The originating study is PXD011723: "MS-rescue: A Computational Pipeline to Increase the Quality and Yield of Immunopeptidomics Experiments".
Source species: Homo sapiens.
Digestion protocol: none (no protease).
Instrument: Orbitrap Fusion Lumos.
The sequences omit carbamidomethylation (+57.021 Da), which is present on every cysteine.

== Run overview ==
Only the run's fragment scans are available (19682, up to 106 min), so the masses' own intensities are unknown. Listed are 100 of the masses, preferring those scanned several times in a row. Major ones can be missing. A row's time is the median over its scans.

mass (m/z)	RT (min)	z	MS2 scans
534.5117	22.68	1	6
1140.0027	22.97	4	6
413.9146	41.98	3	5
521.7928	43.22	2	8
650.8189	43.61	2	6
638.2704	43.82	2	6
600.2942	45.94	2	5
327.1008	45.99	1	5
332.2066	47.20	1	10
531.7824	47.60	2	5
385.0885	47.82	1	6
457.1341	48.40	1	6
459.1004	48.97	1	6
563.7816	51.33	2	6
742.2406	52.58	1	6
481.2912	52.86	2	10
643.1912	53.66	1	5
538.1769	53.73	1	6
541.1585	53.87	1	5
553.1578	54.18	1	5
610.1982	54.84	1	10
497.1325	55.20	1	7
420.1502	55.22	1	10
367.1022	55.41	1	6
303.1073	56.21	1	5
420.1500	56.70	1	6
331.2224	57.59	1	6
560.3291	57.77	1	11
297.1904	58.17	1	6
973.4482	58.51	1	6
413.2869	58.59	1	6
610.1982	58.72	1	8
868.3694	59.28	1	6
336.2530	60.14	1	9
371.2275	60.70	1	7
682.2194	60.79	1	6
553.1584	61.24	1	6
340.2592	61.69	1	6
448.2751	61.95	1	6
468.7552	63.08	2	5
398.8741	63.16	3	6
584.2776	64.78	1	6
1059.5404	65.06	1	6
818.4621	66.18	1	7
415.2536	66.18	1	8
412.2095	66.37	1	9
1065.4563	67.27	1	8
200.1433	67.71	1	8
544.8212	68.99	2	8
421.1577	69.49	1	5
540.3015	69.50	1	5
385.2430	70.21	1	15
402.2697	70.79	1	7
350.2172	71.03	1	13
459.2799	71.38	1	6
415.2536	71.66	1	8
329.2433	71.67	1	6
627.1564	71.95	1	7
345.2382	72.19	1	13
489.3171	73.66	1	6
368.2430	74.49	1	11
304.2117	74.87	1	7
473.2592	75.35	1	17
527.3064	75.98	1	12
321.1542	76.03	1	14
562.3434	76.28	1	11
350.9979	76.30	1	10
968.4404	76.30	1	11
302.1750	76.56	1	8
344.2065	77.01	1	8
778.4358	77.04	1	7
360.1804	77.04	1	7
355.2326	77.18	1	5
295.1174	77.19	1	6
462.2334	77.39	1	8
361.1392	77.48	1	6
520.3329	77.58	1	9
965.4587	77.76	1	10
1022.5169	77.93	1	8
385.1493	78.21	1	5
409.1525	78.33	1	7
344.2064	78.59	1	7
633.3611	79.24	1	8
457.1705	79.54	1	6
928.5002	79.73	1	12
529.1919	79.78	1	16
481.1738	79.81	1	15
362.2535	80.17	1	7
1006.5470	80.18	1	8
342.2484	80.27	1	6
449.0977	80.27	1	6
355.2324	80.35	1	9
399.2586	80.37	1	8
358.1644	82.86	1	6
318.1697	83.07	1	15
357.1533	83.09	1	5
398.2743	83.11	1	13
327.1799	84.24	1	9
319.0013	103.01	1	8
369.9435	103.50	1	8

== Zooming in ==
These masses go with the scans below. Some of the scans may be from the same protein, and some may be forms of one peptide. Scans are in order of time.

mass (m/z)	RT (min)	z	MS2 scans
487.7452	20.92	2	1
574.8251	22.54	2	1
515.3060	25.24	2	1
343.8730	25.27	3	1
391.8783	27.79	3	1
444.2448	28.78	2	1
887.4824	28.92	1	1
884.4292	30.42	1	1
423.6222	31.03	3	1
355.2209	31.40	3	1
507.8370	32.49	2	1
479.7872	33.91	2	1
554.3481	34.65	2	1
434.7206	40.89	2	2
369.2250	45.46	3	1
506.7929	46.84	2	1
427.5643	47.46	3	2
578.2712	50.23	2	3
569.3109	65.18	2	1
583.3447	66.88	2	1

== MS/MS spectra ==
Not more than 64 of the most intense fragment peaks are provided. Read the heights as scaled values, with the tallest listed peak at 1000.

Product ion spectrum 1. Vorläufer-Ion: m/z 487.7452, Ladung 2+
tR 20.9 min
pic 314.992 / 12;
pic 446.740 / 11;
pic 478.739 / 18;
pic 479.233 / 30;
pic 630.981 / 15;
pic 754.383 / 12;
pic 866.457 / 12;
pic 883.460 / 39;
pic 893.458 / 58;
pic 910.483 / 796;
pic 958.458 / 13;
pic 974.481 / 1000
Fragment ions:
754.383: y8-CH4SO
478.739: parent-H2O++
479.233: parent-NH3++
974.481: parent
Call: RTGPPM[Oxidation]GSR
Confidence in the match: 60%
Other contenders: another sequence or form - 40%
Protein: Eukaryotic translation initiation factor 4H (EIF4H, Q15056), if the peptide is right

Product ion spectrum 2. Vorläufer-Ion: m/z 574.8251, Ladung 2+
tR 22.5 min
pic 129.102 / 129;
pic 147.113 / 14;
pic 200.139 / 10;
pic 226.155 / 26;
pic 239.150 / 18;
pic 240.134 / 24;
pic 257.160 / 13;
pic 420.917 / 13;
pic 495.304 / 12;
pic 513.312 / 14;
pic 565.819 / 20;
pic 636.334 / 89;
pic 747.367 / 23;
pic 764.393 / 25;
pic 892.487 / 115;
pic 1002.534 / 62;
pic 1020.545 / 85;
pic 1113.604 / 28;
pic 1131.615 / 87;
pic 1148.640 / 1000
Fragment ions:
147.113: y1 +K
636.334: y6
764.393: y7 +Q
892.487: y8 +K
1020.545: y9 +Q
257.160: b2 +KQ
513.312: b4 +KQ
1002.534: b9
129.102: y1-H2O
200.139: y2-H2O
747.367: y7-NH3
239.150: b2-H2O
240.134: b2-NH3
495.304: b4-H2O
565.819: parent-H2O++
1148.640: parent
Call: KQKQPSFSAK
Confidence in the match: 99%
Protein: Securin (PTTG1, O95997) (or a close relative)

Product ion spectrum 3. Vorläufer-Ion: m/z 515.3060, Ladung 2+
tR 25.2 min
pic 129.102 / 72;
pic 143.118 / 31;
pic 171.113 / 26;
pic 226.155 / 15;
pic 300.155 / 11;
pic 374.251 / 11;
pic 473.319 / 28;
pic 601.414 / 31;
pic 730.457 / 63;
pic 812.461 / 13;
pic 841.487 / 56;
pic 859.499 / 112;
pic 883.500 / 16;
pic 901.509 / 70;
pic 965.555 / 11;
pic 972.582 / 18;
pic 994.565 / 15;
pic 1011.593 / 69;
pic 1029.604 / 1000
Fragment ions:
374.251: y3 +RAK
473.319: y4 +V
601.414: y5 +K
730.457: y6 +E
859.499: y7 +E
972.582: y8 +L
171.113: b2 +GL
300.155: b3 +E
812.461: b7
883.500: b8 +A
129.102: y1-H2O
841.487: y7-H2O
143.118: a2
1029.604: parent
Call: GLEEKVRAK
Confidence in the match: 99%
Protein: Nuclear autoantigenic sperm protein (NASP, P49321)

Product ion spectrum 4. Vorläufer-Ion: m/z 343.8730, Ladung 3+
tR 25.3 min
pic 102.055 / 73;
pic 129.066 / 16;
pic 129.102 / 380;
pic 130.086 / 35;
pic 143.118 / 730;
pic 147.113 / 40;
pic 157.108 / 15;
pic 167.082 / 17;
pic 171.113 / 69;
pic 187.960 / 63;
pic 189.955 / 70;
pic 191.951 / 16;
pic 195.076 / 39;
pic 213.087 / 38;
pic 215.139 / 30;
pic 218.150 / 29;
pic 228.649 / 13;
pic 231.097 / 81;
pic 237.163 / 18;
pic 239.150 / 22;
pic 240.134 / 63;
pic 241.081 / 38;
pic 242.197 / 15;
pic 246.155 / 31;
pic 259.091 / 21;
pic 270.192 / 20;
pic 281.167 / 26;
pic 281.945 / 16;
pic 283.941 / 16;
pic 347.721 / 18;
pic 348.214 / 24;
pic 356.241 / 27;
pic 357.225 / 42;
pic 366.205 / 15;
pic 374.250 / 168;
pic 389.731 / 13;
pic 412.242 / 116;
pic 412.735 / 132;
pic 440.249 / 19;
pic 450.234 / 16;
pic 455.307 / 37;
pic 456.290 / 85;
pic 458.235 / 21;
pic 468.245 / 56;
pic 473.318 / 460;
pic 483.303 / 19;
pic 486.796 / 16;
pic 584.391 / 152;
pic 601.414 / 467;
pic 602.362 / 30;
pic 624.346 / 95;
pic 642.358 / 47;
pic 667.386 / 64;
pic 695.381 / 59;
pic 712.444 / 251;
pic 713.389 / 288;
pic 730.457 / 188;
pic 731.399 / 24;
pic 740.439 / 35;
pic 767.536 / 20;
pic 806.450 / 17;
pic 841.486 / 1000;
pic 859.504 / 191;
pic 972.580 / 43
The same neutral mass as scan 3, in a different charge state and at about the same time. Recurring here: scan 3's b2, y3, y4, y5, y6, y7 and y8.
Fragment ions:
147.113: y1 +K
218.150: y2 +A
374.250: y3 +R
473.318: y4 +V
237.163: y4++
601.414: y5 +K
730.457: y6 +E
859.504: y7 +E
972.580: y8 +L
486.796: y8++
171.113: b2 +GL
129.102: y1-H2O
130.086: y1-NH3
356.241: y3-H2O
357.225: y3-NH3
455.307: y4-H2O
456.290: y4-NH3
228.649: y4-NH3++
584.391: y5-NH3
712.444: y6-H2O
841.486: y7-H2O
143.118: a2
231.097: EE-CO internal
241.081: EE-H2O internal
259.091: EE internal
102.055: imm E
Call: GLEEKVRAK
Confidence in the match: 99%
Protein: Nuclear autoantigenic sperm protein (NASP, P49321)

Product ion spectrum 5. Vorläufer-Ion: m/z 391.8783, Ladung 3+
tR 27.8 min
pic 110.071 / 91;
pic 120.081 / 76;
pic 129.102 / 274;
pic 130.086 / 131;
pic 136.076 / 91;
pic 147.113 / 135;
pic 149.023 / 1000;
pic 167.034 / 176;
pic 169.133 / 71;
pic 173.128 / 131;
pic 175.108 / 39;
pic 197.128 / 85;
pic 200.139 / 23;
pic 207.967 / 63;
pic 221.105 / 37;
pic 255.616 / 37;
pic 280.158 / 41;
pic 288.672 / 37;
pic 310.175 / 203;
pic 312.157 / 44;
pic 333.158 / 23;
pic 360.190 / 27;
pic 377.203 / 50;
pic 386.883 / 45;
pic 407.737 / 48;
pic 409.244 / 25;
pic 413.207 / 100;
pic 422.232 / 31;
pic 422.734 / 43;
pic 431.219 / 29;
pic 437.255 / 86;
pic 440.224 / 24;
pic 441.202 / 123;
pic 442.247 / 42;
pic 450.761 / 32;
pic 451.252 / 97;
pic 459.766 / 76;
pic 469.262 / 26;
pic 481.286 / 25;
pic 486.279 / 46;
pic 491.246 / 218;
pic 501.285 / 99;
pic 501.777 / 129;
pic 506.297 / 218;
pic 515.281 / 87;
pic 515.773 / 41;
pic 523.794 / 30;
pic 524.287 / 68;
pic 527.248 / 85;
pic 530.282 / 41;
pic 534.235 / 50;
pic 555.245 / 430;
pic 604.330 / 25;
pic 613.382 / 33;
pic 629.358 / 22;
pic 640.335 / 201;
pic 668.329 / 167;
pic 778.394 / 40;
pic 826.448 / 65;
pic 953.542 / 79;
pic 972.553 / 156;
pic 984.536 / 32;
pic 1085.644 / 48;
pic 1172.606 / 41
Fragment ions:
147.113: y1 +K
310.175: y2 +Y
409.244: y3 +V
506.297: y4 +P
441.202: b3 +RM[Oxidation]H
221.105: b3++
555.245: b4 +N
668.329: b5 +I
129.102: y1-H2O
130.086: y1-NH3
377.203: b3-CH4SO
491.246: b4-CH4SO
604.330: b5-CH4SO
413.207: a3
527.248: a4
640.335: a5
360.190: PVY internal
110.071: imm H
136.076: imm Y
Call: RM[Oxidation]HNIPVYK
Confidence in the match: 99%
Protein: Large ribosomal subunit protein mL49 (MRPL49, Q13405)

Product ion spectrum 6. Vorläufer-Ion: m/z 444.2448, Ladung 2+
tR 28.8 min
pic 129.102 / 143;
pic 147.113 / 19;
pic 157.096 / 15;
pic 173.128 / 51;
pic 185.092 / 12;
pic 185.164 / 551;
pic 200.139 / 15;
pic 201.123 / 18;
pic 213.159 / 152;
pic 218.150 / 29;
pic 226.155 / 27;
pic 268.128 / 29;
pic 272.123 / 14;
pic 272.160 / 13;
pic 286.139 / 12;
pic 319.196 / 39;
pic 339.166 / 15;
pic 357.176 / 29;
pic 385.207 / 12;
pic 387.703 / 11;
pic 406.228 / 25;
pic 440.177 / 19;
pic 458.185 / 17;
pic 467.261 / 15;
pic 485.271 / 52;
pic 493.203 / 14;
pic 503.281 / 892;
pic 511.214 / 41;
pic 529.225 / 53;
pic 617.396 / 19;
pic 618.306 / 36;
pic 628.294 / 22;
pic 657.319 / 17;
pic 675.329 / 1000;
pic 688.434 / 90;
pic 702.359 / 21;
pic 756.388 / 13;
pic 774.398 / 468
Fragment ions:
147.113: y1 +K
218.150: y2 +A
319.196: y3 +T
406.228: y4 +S
503.281: y5 +P
618.306: y6 +D
675.329: y7 +G
774.398: y8 +V
387.703: y8++
213.159: b2 +IV
385.207: b4 +GD
129.102: y1-H2O
200.139: y2-H2O
201.123: y2-NH3
485.271: y5-H2O
657.319: y7-H2O
756.388: y8-H2O
185.164: a2
157.096: VG internal
185.092: PS internal
268.128: PST-H2O internal
272.123: VGD internal
286.139: PST internal
357.176: PSTA internal
Call: IVGDPSTAK
Confidence in the match: 99%
Protein: DNA replication licensing factor MCM6 (MCM6, Q14566)

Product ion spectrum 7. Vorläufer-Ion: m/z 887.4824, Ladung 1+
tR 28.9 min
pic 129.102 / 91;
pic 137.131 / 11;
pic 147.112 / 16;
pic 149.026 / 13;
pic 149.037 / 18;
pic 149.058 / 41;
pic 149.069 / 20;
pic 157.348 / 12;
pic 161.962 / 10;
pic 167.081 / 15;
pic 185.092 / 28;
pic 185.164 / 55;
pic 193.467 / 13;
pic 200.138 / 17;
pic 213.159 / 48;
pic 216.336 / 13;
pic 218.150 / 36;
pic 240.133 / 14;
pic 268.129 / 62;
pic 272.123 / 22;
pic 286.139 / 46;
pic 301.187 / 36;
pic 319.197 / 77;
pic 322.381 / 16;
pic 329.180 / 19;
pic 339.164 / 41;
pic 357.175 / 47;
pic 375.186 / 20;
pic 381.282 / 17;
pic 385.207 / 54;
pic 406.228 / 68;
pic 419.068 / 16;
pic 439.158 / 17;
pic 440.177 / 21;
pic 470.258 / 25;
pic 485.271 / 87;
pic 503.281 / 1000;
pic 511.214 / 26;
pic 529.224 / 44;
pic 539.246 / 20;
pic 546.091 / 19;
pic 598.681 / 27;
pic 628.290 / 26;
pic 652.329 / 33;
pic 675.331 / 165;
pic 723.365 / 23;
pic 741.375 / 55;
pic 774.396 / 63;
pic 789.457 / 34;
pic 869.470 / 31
Same neutral mass as scan 6, at another charge and at about the same time. The peaks in common include scan 6's b4, y1, y2, y3, y4, y5, y7 and y8.
Fragment ions:
147.112: y1 +K
218.150: y2 +A
319.197: y3 +T
406.228: y4 +S
503.281: y5 +P
675.331: y7 +GD
774.396: y8 +V
213.159: b2 +IV
385.207: b4 +GD
741.375: b8
129.102: y1-H2O
200.138: y2-H2O
301.187: y3-H2O
485.271: y5-H2O
652.329: b7-H2O
723.365: b8-H2O
185.164: a2
869.470: parent-H2O
167.081: PS-H2O internal
185.092: PS internal
268.129: PST-H2O internal
272.123: VGD internal
286.139: PST internal
357.175: PSTA internal
Call: IVGDPSTAK
Confidence in the match: 99%
Protein: DNA replication licensing factor MCM6 (MCM6, Q14566)

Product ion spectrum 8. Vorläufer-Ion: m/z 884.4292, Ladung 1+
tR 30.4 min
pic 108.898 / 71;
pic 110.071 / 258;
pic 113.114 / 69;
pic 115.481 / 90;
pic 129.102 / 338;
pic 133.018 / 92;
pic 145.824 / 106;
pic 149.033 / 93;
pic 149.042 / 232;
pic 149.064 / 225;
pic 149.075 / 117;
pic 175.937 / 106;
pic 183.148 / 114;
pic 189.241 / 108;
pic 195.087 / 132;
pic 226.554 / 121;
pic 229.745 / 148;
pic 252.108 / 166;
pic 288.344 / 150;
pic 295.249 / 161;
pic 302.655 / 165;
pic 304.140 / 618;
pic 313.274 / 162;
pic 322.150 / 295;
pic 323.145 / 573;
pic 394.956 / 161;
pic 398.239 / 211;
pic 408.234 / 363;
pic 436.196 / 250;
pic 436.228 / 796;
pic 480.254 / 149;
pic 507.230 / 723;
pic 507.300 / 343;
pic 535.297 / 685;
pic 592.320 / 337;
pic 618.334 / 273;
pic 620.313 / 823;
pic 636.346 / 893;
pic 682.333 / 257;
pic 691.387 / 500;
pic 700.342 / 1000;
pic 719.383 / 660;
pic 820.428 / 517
Fragment ions:
700.342: y7
322.150: b3 +SPH
436.196: b5 +GG
507.230: b6 +A
620.313: b7 +L
719.383: b8 +V
636.346: y7-CH4SO
592.320: a7
691.387: a8
820.428: parent-CH4SO
252.108: HGG internal
323.145: HGGA internal
110.071: imm H
Call: SPHGGALVM[Oxidation]
Confidence in the match: 99%
Protein: Integrator complex subunit 1 (INTS1, Q8N201)

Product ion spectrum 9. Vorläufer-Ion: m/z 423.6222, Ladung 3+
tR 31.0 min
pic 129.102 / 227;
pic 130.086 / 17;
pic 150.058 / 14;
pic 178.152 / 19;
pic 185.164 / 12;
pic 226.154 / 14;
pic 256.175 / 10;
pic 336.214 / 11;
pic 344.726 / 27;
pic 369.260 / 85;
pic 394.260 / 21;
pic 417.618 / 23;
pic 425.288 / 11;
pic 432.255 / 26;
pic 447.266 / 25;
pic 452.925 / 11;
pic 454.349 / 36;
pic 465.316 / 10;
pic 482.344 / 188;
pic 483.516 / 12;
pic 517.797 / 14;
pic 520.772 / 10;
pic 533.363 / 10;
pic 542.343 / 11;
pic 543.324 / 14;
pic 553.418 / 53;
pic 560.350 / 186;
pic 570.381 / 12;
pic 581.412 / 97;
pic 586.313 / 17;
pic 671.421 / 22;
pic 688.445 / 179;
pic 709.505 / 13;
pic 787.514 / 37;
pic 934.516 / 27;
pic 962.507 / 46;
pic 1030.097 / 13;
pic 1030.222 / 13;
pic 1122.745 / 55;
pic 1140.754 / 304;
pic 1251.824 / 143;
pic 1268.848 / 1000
Fragment ions:
447.266: y4
560.350: y5 +I
688.445: y6 +K
344.726: y6++
787.514: y7 +V
394.260: y7++
256.175: b2 +RV
369.260: b3 +L
482.344: b4 +L
581.412: b5 +V
709.505: b6 +K
533.363: b9++ +IRS
1122.745: b10 +G
129.102: y1-H2O
130.086: y1-NH3
542.343: y5-H2O
543.324: y5-NH3
671.421: y6-NH3
336.214: y6-NH3++
465.316: b4-NH3
454.349: a4
553.418: a5
417.618: parent-H2O+++
1268.848: parent
Call: RVLLVKIRSGK
Confidence in the match: 99%
Protein: Hexokinase-1 (HK1, P19367)

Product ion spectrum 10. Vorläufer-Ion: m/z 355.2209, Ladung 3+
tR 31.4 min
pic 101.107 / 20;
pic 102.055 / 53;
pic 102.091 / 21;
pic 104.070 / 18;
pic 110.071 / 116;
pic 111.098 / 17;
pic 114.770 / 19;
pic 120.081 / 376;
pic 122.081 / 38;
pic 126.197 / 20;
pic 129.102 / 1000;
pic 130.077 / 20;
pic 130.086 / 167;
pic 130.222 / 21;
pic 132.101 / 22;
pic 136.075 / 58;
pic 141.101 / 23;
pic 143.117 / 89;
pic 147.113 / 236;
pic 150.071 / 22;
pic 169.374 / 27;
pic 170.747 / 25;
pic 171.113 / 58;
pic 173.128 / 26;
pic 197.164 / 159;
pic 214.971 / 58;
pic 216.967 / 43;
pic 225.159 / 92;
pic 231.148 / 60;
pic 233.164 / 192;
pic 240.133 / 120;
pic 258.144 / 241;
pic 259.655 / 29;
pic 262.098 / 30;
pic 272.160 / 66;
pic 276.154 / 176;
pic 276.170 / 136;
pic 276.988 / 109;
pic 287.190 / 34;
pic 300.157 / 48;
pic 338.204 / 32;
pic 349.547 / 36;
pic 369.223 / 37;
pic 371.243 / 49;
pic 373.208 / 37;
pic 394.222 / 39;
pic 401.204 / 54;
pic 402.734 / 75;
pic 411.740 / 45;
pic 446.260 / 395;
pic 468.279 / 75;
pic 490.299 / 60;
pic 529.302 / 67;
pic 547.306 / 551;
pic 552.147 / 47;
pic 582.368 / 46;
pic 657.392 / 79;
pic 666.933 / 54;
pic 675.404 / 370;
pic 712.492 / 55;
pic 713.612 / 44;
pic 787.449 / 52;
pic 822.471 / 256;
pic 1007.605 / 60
Fragment ions:
147.113: y1 +K
276.154: y2 +E
547.306: y5 +LAS
675.404: y6 +K
338.204: y6++
822.471: y7 +F
411.740: y7++
468.279: y8++ +L
129.102: y1-H2O
130.086: y1-NH3
258.144: y2-H2O
529.302: y5-H2O
657.392: y6-H2O
402.734: y7-H2O++
225.159: b2-NH3
371.243: b3-H2O
101.107: a1
349.547: parent-NH3+++
272.160: LAS internal
276.170: FK internal
401.204: LASE internal
102.055: imm E
120.081: imm F
Call: KLFKLASEK
Confidence in the match: 99%
Protein: Carnitine O-palmitoyltransferase 1, liver isoform (CPT1A, P50416)

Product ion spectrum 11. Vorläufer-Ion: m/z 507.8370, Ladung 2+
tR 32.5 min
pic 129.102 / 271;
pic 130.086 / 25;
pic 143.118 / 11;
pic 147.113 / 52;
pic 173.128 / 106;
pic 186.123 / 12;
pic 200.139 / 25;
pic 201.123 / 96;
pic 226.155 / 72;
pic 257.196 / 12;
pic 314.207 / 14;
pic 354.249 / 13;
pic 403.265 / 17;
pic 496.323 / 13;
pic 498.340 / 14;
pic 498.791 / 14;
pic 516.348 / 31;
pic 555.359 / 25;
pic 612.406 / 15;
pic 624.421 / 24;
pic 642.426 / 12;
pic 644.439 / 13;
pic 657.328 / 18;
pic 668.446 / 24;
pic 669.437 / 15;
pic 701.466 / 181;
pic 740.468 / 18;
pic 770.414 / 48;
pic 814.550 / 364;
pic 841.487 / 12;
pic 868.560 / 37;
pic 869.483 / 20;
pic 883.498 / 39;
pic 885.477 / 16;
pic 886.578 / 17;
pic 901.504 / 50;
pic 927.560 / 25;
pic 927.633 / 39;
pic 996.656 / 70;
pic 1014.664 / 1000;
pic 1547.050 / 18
Fragment ions:
147.113: y1 +K
403.265: y4 +GAK
516.348: y5 +I
644.439: y6 +K
701.466: y7 +G
814.550: y8 +L
927.633: y9 +L
201.123: b2 +SL
314.207: b3 +L
612.406: b6 +GKI
740.468: b8 +GA
868.560: b9 +K
129.102: y1-H2O
130.086: y1-NH3
257.196: y2-H2O
173.128: a2
1014.664: parent
Call: SLLGKIGAKK
Confidence in the match: 99%
Protein: Craniofacial development protein 1 (CFDP1, Q9UEE9)

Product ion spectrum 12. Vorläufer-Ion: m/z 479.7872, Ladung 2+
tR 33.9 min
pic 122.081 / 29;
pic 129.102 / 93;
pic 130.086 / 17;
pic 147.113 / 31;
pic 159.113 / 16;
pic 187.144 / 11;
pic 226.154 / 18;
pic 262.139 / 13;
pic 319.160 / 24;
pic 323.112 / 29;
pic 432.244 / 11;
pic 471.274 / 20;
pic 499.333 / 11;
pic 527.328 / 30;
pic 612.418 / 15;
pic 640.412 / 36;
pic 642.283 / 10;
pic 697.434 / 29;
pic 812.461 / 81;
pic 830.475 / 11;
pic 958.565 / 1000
Fragment ions:
147.113: y1 +K
262.139: y2 +D
319.160: y3 +G
432.244: y4 +L
527.328: b5
640.412: b6 +L
697.434: b7 +G
812.461: b8 +D
129.102: y1-H2O
130.086: y1-NH3
499.333: a5
612.418: a6
471.274: parent-NH3++
958.565: parent
Call: RIASVLGDK
Confidence in the match: 99%
Protein: Disco-interacting protein 2 homolog B (DIP2B, Q9P265)

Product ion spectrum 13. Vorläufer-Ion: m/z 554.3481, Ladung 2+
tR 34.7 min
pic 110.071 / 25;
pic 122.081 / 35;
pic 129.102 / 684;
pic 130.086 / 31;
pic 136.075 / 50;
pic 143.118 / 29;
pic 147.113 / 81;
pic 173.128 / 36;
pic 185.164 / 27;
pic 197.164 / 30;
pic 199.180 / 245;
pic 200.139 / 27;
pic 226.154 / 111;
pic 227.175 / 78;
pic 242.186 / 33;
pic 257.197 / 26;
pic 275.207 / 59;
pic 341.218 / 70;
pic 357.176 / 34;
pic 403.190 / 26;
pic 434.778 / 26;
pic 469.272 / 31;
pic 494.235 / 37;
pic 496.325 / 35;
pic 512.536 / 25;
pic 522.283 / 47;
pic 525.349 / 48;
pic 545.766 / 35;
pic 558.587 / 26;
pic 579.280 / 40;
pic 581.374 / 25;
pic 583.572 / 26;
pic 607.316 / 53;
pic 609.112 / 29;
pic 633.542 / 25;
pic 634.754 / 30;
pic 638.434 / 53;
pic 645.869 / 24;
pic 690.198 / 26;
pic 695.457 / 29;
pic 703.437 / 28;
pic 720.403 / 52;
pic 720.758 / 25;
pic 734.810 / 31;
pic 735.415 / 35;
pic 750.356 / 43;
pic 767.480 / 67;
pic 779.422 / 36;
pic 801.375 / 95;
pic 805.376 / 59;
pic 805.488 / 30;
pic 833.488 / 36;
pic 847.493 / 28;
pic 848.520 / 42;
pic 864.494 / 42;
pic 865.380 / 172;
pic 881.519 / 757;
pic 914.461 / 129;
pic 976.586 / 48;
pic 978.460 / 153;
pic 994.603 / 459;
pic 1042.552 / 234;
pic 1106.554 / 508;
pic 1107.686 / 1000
Fragment ions:
147.113: y1 +K
275.207: y2 +K
525.349: y4 +HI
638.434: y5 +I
767.480: y6 +E
881.519: y7 +N
994.603: y8 +L
227.175: b2 +IL
341.218: b3 +N
720.403: b6 +EIH
833.488: b7 +I
129.102: y1-H2O
130.086: y1-NH3
257.197: y2-H2O
864.494: y7-NH3
976.586: y8-H2O
199.180: a2
805.488: a7
1107.686: parent
357.176: LNE internal
494.235: NEIH internal
110.071: imm H
Call: ILNEIHIKK
Confidence in the match: 99%
Protein: Alpha-1,3-mannosyl-glycoprotein 4-beta-N-acetylglucosaminyltransferase A (MGAT4A, Q9UM21)

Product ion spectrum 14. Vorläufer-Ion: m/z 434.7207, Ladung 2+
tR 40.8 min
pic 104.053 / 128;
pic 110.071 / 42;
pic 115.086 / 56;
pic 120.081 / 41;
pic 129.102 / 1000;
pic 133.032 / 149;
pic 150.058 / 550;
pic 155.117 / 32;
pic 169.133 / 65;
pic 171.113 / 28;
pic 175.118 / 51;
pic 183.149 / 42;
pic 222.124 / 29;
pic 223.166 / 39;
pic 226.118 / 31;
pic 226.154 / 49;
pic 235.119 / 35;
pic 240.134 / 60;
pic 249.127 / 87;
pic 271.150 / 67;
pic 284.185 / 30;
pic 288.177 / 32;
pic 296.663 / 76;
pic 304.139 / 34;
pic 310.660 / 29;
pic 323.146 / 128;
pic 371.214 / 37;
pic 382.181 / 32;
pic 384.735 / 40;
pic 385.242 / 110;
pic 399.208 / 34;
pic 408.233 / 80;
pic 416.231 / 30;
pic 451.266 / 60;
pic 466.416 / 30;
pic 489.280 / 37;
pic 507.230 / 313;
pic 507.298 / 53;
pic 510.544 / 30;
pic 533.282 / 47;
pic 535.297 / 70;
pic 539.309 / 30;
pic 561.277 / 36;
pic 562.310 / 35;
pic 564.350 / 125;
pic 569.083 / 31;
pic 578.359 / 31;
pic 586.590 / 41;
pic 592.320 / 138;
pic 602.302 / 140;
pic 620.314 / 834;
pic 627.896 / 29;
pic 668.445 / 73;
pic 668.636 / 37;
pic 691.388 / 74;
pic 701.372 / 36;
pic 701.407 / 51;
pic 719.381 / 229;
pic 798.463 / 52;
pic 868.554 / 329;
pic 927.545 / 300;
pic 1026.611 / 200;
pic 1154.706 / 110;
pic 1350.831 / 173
Relative to scan 8, the neutral mass is about 16.00 Da lighter. Shared peaks include scan 8's b6, b7 and b8.
Fragment ions:
150.058: y1 +M
249.127: y2 +V
507.230: b6
620.314: b7 +L
310.660: b7++
719.381: b8 +V
304.139: b3-H2O
602.302: b7-H2O
701.372: b8-H2O
592.320: a7
691.388: a8
323.146: HGGA internal
533.282: PHGGAL internal
104.053: imm M
110.071: imm H
Call: SPHGGALVM
Confidence in the match: 90%
Protein: Integrator complex subunit 1 (INTS1, Q8N201)

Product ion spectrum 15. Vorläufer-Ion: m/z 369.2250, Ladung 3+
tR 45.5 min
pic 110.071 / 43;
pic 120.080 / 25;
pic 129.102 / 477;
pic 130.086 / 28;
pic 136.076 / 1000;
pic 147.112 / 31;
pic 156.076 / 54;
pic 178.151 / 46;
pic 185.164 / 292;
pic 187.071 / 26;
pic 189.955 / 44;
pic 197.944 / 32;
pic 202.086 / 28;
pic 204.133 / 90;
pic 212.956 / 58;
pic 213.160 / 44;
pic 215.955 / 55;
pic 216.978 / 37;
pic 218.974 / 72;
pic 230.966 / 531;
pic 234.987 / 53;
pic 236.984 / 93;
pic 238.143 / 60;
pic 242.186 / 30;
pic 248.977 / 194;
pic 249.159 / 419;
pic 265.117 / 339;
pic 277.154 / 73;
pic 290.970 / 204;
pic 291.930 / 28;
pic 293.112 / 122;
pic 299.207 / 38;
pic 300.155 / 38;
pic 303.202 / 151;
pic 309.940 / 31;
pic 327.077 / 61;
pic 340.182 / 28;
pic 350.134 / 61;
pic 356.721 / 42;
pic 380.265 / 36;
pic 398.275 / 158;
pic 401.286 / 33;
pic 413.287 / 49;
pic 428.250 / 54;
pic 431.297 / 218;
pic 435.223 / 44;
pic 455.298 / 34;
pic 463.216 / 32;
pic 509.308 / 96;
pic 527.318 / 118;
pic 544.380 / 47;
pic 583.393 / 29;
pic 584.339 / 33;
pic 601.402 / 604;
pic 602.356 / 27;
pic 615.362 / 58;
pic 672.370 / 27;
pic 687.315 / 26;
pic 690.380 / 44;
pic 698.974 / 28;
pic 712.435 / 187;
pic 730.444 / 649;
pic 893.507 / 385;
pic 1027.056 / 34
Fragment ions:
147.112: y1 +K
204.133: y2 +G
303.202: y3 +V
431.297: y4 +K
544.380: y5 +I
601.402: y6 +G
730.444: y7 +E
893.507: y8 +Y
213.160: b2 +VL
129.102: y1-H2O
130.086: y1-NH3
413.287: y4-H2O
712.435: y7-H2O
356.721: y7-H2O++
185.164: a2
187.071: EG internal
242.186: IK internal
249.159: LY-CO internal
265.117: YE-CO internal
277.154: LY internal
293.112: YE internal
299.207: GIK internal
300.155: EGI internal
350.134: YEG internal
398.275: GIKV internal
428.250: EGIK internal
463.216: LYEG internal
136.076: imm Y
Call: VLYEGIKVGK
Confidence in the match: 99%
Protein: Protein SLC31A2 (SLC31A2, O15432)

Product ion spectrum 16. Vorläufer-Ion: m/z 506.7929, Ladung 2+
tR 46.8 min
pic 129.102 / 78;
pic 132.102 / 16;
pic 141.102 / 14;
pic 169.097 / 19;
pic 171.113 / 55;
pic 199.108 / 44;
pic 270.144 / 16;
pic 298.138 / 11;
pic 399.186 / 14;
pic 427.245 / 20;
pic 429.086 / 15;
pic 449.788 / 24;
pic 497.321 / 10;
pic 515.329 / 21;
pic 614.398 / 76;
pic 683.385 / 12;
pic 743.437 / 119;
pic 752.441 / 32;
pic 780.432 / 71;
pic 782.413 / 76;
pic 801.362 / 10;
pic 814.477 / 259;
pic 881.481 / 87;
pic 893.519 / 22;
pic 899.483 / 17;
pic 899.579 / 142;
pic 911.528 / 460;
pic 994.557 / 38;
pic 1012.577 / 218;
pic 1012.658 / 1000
Fragment ions:
132.102: y1 +L
515.329: y4 +RQV
614.398: y5 +V
743.437: y6 +E
814.477: y7 +A
911.528: y8 +P
199.108: b2 +TP
270.144: b3 +A
399.186: b4 +E
782.413: b7 +VRQ
881.481: b8 +V
497.321: y4-H2O
893.519: y8-H2O
171.113: a2
1012.577: parent
141.102: PA-CO internal
169.097: PA internal
298.138: PAE internal
Call: TPAEVRQVL
Confidence in the match: 99%
Protein: Conserved oligomeric Golgi complex subunit 4 (COG4, Q9H9E3)

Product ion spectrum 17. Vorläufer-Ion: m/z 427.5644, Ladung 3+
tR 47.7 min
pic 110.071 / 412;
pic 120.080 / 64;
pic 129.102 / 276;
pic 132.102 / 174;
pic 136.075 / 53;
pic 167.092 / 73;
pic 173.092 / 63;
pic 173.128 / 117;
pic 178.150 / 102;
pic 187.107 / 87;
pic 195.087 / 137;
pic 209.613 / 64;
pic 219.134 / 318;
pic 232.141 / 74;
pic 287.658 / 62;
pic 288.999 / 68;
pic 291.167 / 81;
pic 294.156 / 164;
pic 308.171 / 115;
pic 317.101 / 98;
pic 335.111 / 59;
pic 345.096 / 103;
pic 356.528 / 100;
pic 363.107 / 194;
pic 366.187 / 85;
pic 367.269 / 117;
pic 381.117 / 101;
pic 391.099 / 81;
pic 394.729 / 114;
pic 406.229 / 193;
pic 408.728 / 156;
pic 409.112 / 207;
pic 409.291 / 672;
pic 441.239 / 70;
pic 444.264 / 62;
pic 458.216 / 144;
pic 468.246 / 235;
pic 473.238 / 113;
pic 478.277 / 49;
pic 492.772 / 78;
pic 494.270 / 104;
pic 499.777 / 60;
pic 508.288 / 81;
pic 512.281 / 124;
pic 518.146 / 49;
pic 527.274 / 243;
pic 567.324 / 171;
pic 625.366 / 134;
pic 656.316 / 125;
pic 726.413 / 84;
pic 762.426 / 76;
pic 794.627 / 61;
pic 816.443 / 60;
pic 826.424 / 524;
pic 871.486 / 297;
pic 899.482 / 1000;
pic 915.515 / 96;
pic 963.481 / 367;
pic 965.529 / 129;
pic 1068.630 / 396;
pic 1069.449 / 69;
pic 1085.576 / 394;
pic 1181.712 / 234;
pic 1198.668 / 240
Fragment ions:
132.102: y1 +L
219.134: y2 +S
512.281: y5 +GHV
625.366: y6 +L
726.413: y7 +T
567.324: y11++
458.216: b4
656.316: b6 +PT
826.424: b8 +LG
963.481: b9 +H
494.270: y5-H2O
762.426: b8-CH4SO
899.482: b9-CH4SO
473.238: b9-H2O++
1085.576: b11-CH4SO
406.229: parent-CH4SO+++
294.156: GHV internal
308.171: LGH internal
110.071: imm H
Call: M[Oxidation]PRGPTLGHVSL
Confidence in the match: 99%
Protein: ATP-dependent zinc metalloprotease YME1L1 (YME1L1, Q96TA2)

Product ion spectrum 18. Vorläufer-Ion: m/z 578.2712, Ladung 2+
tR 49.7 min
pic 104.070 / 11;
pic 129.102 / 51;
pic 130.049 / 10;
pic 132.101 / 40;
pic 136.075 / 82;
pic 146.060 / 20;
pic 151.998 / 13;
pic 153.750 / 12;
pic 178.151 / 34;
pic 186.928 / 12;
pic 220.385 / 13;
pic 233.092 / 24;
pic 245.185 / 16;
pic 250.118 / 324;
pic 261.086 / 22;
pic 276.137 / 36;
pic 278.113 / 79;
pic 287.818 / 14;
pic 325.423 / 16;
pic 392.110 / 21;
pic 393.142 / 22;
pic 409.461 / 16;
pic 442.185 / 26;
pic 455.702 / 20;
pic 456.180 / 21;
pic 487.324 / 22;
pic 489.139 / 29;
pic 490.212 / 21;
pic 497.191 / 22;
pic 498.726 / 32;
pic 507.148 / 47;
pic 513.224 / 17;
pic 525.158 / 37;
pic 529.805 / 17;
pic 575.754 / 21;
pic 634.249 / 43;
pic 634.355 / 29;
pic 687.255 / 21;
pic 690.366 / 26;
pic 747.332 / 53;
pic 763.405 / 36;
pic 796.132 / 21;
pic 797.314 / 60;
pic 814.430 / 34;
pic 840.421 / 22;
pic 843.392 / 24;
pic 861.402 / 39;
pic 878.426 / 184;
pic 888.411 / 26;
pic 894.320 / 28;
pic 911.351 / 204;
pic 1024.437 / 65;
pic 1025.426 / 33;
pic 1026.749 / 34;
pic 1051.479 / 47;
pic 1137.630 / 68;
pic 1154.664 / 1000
Fragment ions:
132.101: y1 +L
245.185: y2 +L
487.324: y4 +KN
634.355: y5 +M[Oxidation]
763.405: y6 +E
878.426: y7 +D
278.113: b2 +NY
393.142: b3 +D
797.314: b6 +EM[Oxidation]K
911.351: b7 +N
456.180: b7++
1024.437: b8 +L
814.430: y7-CH4SO
861.402: y7-NH3
261.086: b2-NH3
894.320: b7-NH3
250.118: a2
392.110: DEM[Oxidation] internal
136.075: imm Y
Call: NYDEM[Oxidation]KNLL
Confidence in the match: 99%
Protein: AF4/FMR2 family member 2 (AFF2, P51816)

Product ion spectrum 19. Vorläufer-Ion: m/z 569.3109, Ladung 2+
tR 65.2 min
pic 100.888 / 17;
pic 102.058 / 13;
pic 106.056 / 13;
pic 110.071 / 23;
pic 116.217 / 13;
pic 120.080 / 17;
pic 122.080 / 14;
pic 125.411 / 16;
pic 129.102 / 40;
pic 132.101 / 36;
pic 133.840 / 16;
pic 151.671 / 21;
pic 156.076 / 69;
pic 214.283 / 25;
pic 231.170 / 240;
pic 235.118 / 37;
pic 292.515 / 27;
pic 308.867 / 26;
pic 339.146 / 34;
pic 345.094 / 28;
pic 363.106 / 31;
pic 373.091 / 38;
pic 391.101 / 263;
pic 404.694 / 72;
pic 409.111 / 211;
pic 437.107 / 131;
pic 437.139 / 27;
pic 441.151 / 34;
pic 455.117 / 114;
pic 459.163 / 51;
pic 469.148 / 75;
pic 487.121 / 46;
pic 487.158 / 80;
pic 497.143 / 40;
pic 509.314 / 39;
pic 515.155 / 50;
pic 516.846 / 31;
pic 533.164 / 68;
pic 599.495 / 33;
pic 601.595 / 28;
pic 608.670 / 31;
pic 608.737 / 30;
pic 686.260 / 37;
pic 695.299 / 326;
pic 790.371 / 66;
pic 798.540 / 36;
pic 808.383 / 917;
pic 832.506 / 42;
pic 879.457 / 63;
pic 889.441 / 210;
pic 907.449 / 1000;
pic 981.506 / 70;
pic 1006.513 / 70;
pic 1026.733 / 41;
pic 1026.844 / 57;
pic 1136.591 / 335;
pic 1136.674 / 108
Fragment ions:
132.101: y1 +L
231.170: y2 +V
235.118: b2 +HP
695.299: b6
808.383: b7 +L
404.694: b7++
907.449: b8 +V
1006.513: b9 +V
339.146: b6-H2O++
790.371: b7-H2O
889.441: b8-H2O
879.457: a8
110.071: imm H
Call: HPETTELVVL
Confidence in the match: 99%
Protein: Guanine nucleotide-binding protein-like 1 (GNL1, P36915)

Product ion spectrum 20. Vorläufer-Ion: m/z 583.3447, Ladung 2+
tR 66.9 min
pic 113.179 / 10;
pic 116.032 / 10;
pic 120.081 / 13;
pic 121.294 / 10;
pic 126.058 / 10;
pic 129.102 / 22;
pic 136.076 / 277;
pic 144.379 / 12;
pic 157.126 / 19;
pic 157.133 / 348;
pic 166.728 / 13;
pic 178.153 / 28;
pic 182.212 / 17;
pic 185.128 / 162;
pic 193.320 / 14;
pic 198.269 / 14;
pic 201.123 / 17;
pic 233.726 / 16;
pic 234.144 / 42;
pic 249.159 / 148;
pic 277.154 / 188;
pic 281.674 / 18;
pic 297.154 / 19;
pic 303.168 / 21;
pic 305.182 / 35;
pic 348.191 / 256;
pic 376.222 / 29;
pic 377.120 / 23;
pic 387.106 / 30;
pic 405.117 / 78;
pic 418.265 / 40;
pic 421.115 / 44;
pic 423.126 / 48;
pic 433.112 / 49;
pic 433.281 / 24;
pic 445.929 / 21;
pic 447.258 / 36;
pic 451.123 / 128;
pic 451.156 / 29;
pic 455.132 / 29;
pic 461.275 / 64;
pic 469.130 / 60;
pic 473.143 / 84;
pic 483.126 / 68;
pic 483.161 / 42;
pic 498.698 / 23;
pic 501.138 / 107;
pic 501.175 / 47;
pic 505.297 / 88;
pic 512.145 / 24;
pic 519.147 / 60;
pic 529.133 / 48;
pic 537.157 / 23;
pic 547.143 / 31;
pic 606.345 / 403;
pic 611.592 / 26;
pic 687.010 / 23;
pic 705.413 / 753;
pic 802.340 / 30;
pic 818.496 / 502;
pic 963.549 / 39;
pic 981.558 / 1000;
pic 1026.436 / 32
Fragment ions:
234.144: y2 +SK
305.182: y3 +A
418.265: y4 +L
505.297: y5 +S
606.345: y6 +T
705.413: y7 +V
818.496: y8 +L
981.558: y9 +Y
185.128: b2 +AI
348.191: b3 +Y
461.275: b4 +L
129.102: y1-H2O
963.549: y9-H2O
157.133: a2
433.281: a4
201.123: VT internal
249.159: IY-CO internal
277.154: IY internal
376.222: YLV internal
136.076: imm Y
Call: AIYLVTSLASK
Confidence in the match: 99%
Protein: Exportin-2 (CSE1L, P55060)

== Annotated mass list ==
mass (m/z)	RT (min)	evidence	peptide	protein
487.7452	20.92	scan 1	RTGPPM[Oxidation]GSR (uncertain)	EIF4H, if the peptide is right
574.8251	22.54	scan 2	KQKQPSFSAK	PTTG1 (or a close relative)
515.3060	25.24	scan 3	GLEEKVRAK	NASP
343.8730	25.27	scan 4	GLEEKVRAK	NASP
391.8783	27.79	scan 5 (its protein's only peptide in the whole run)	RM[Oxidation]HNIPVYK	MRPL49 (rests on one peptide)
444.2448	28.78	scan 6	IVGDPSTAK	MCM6
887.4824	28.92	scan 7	IVGDPSTAK	MCM6
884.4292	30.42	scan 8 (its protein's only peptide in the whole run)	SPHGGALVM[Oxidation]	INTS1 (rests on one peptide)
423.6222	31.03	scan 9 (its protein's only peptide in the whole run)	RVLLVKIRSGK	HK1 (rests on one peptide)
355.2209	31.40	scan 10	KLFKLASEK	CPT1A
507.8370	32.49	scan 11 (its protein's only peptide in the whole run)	SLLGKIGAKK	CFDP1 (rests on one peptide)
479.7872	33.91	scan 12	RIASVLGDK	DIP2B
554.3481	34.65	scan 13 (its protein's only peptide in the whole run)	ILNEIHIKK	MGAT4A (rests on one peptide)
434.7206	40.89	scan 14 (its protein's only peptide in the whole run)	SPHGGALVM	INTS1 (rests on one peptide)
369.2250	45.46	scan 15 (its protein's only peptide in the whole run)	VLYEGIKVGK	SLC31A2 (rests on one peptide)
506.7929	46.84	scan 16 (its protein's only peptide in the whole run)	TPAEVRQVL	COG4 (rests on one peptide)
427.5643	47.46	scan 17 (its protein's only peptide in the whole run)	M[Oxidation]PRGPTLGHVSL	YME1L1 (rests on one peptide)
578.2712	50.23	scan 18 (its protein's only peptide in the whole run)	NYDEM[Oxidation]KNLL	AFF2 (rests on one peptide)
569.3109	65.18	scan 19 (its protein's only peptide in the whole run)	HPETTELVVL	GNL1 (rests on one peptide)
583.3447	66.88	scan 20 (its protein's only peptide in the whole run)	AIYLVTSLASK	CSE1L (rests on one peptide)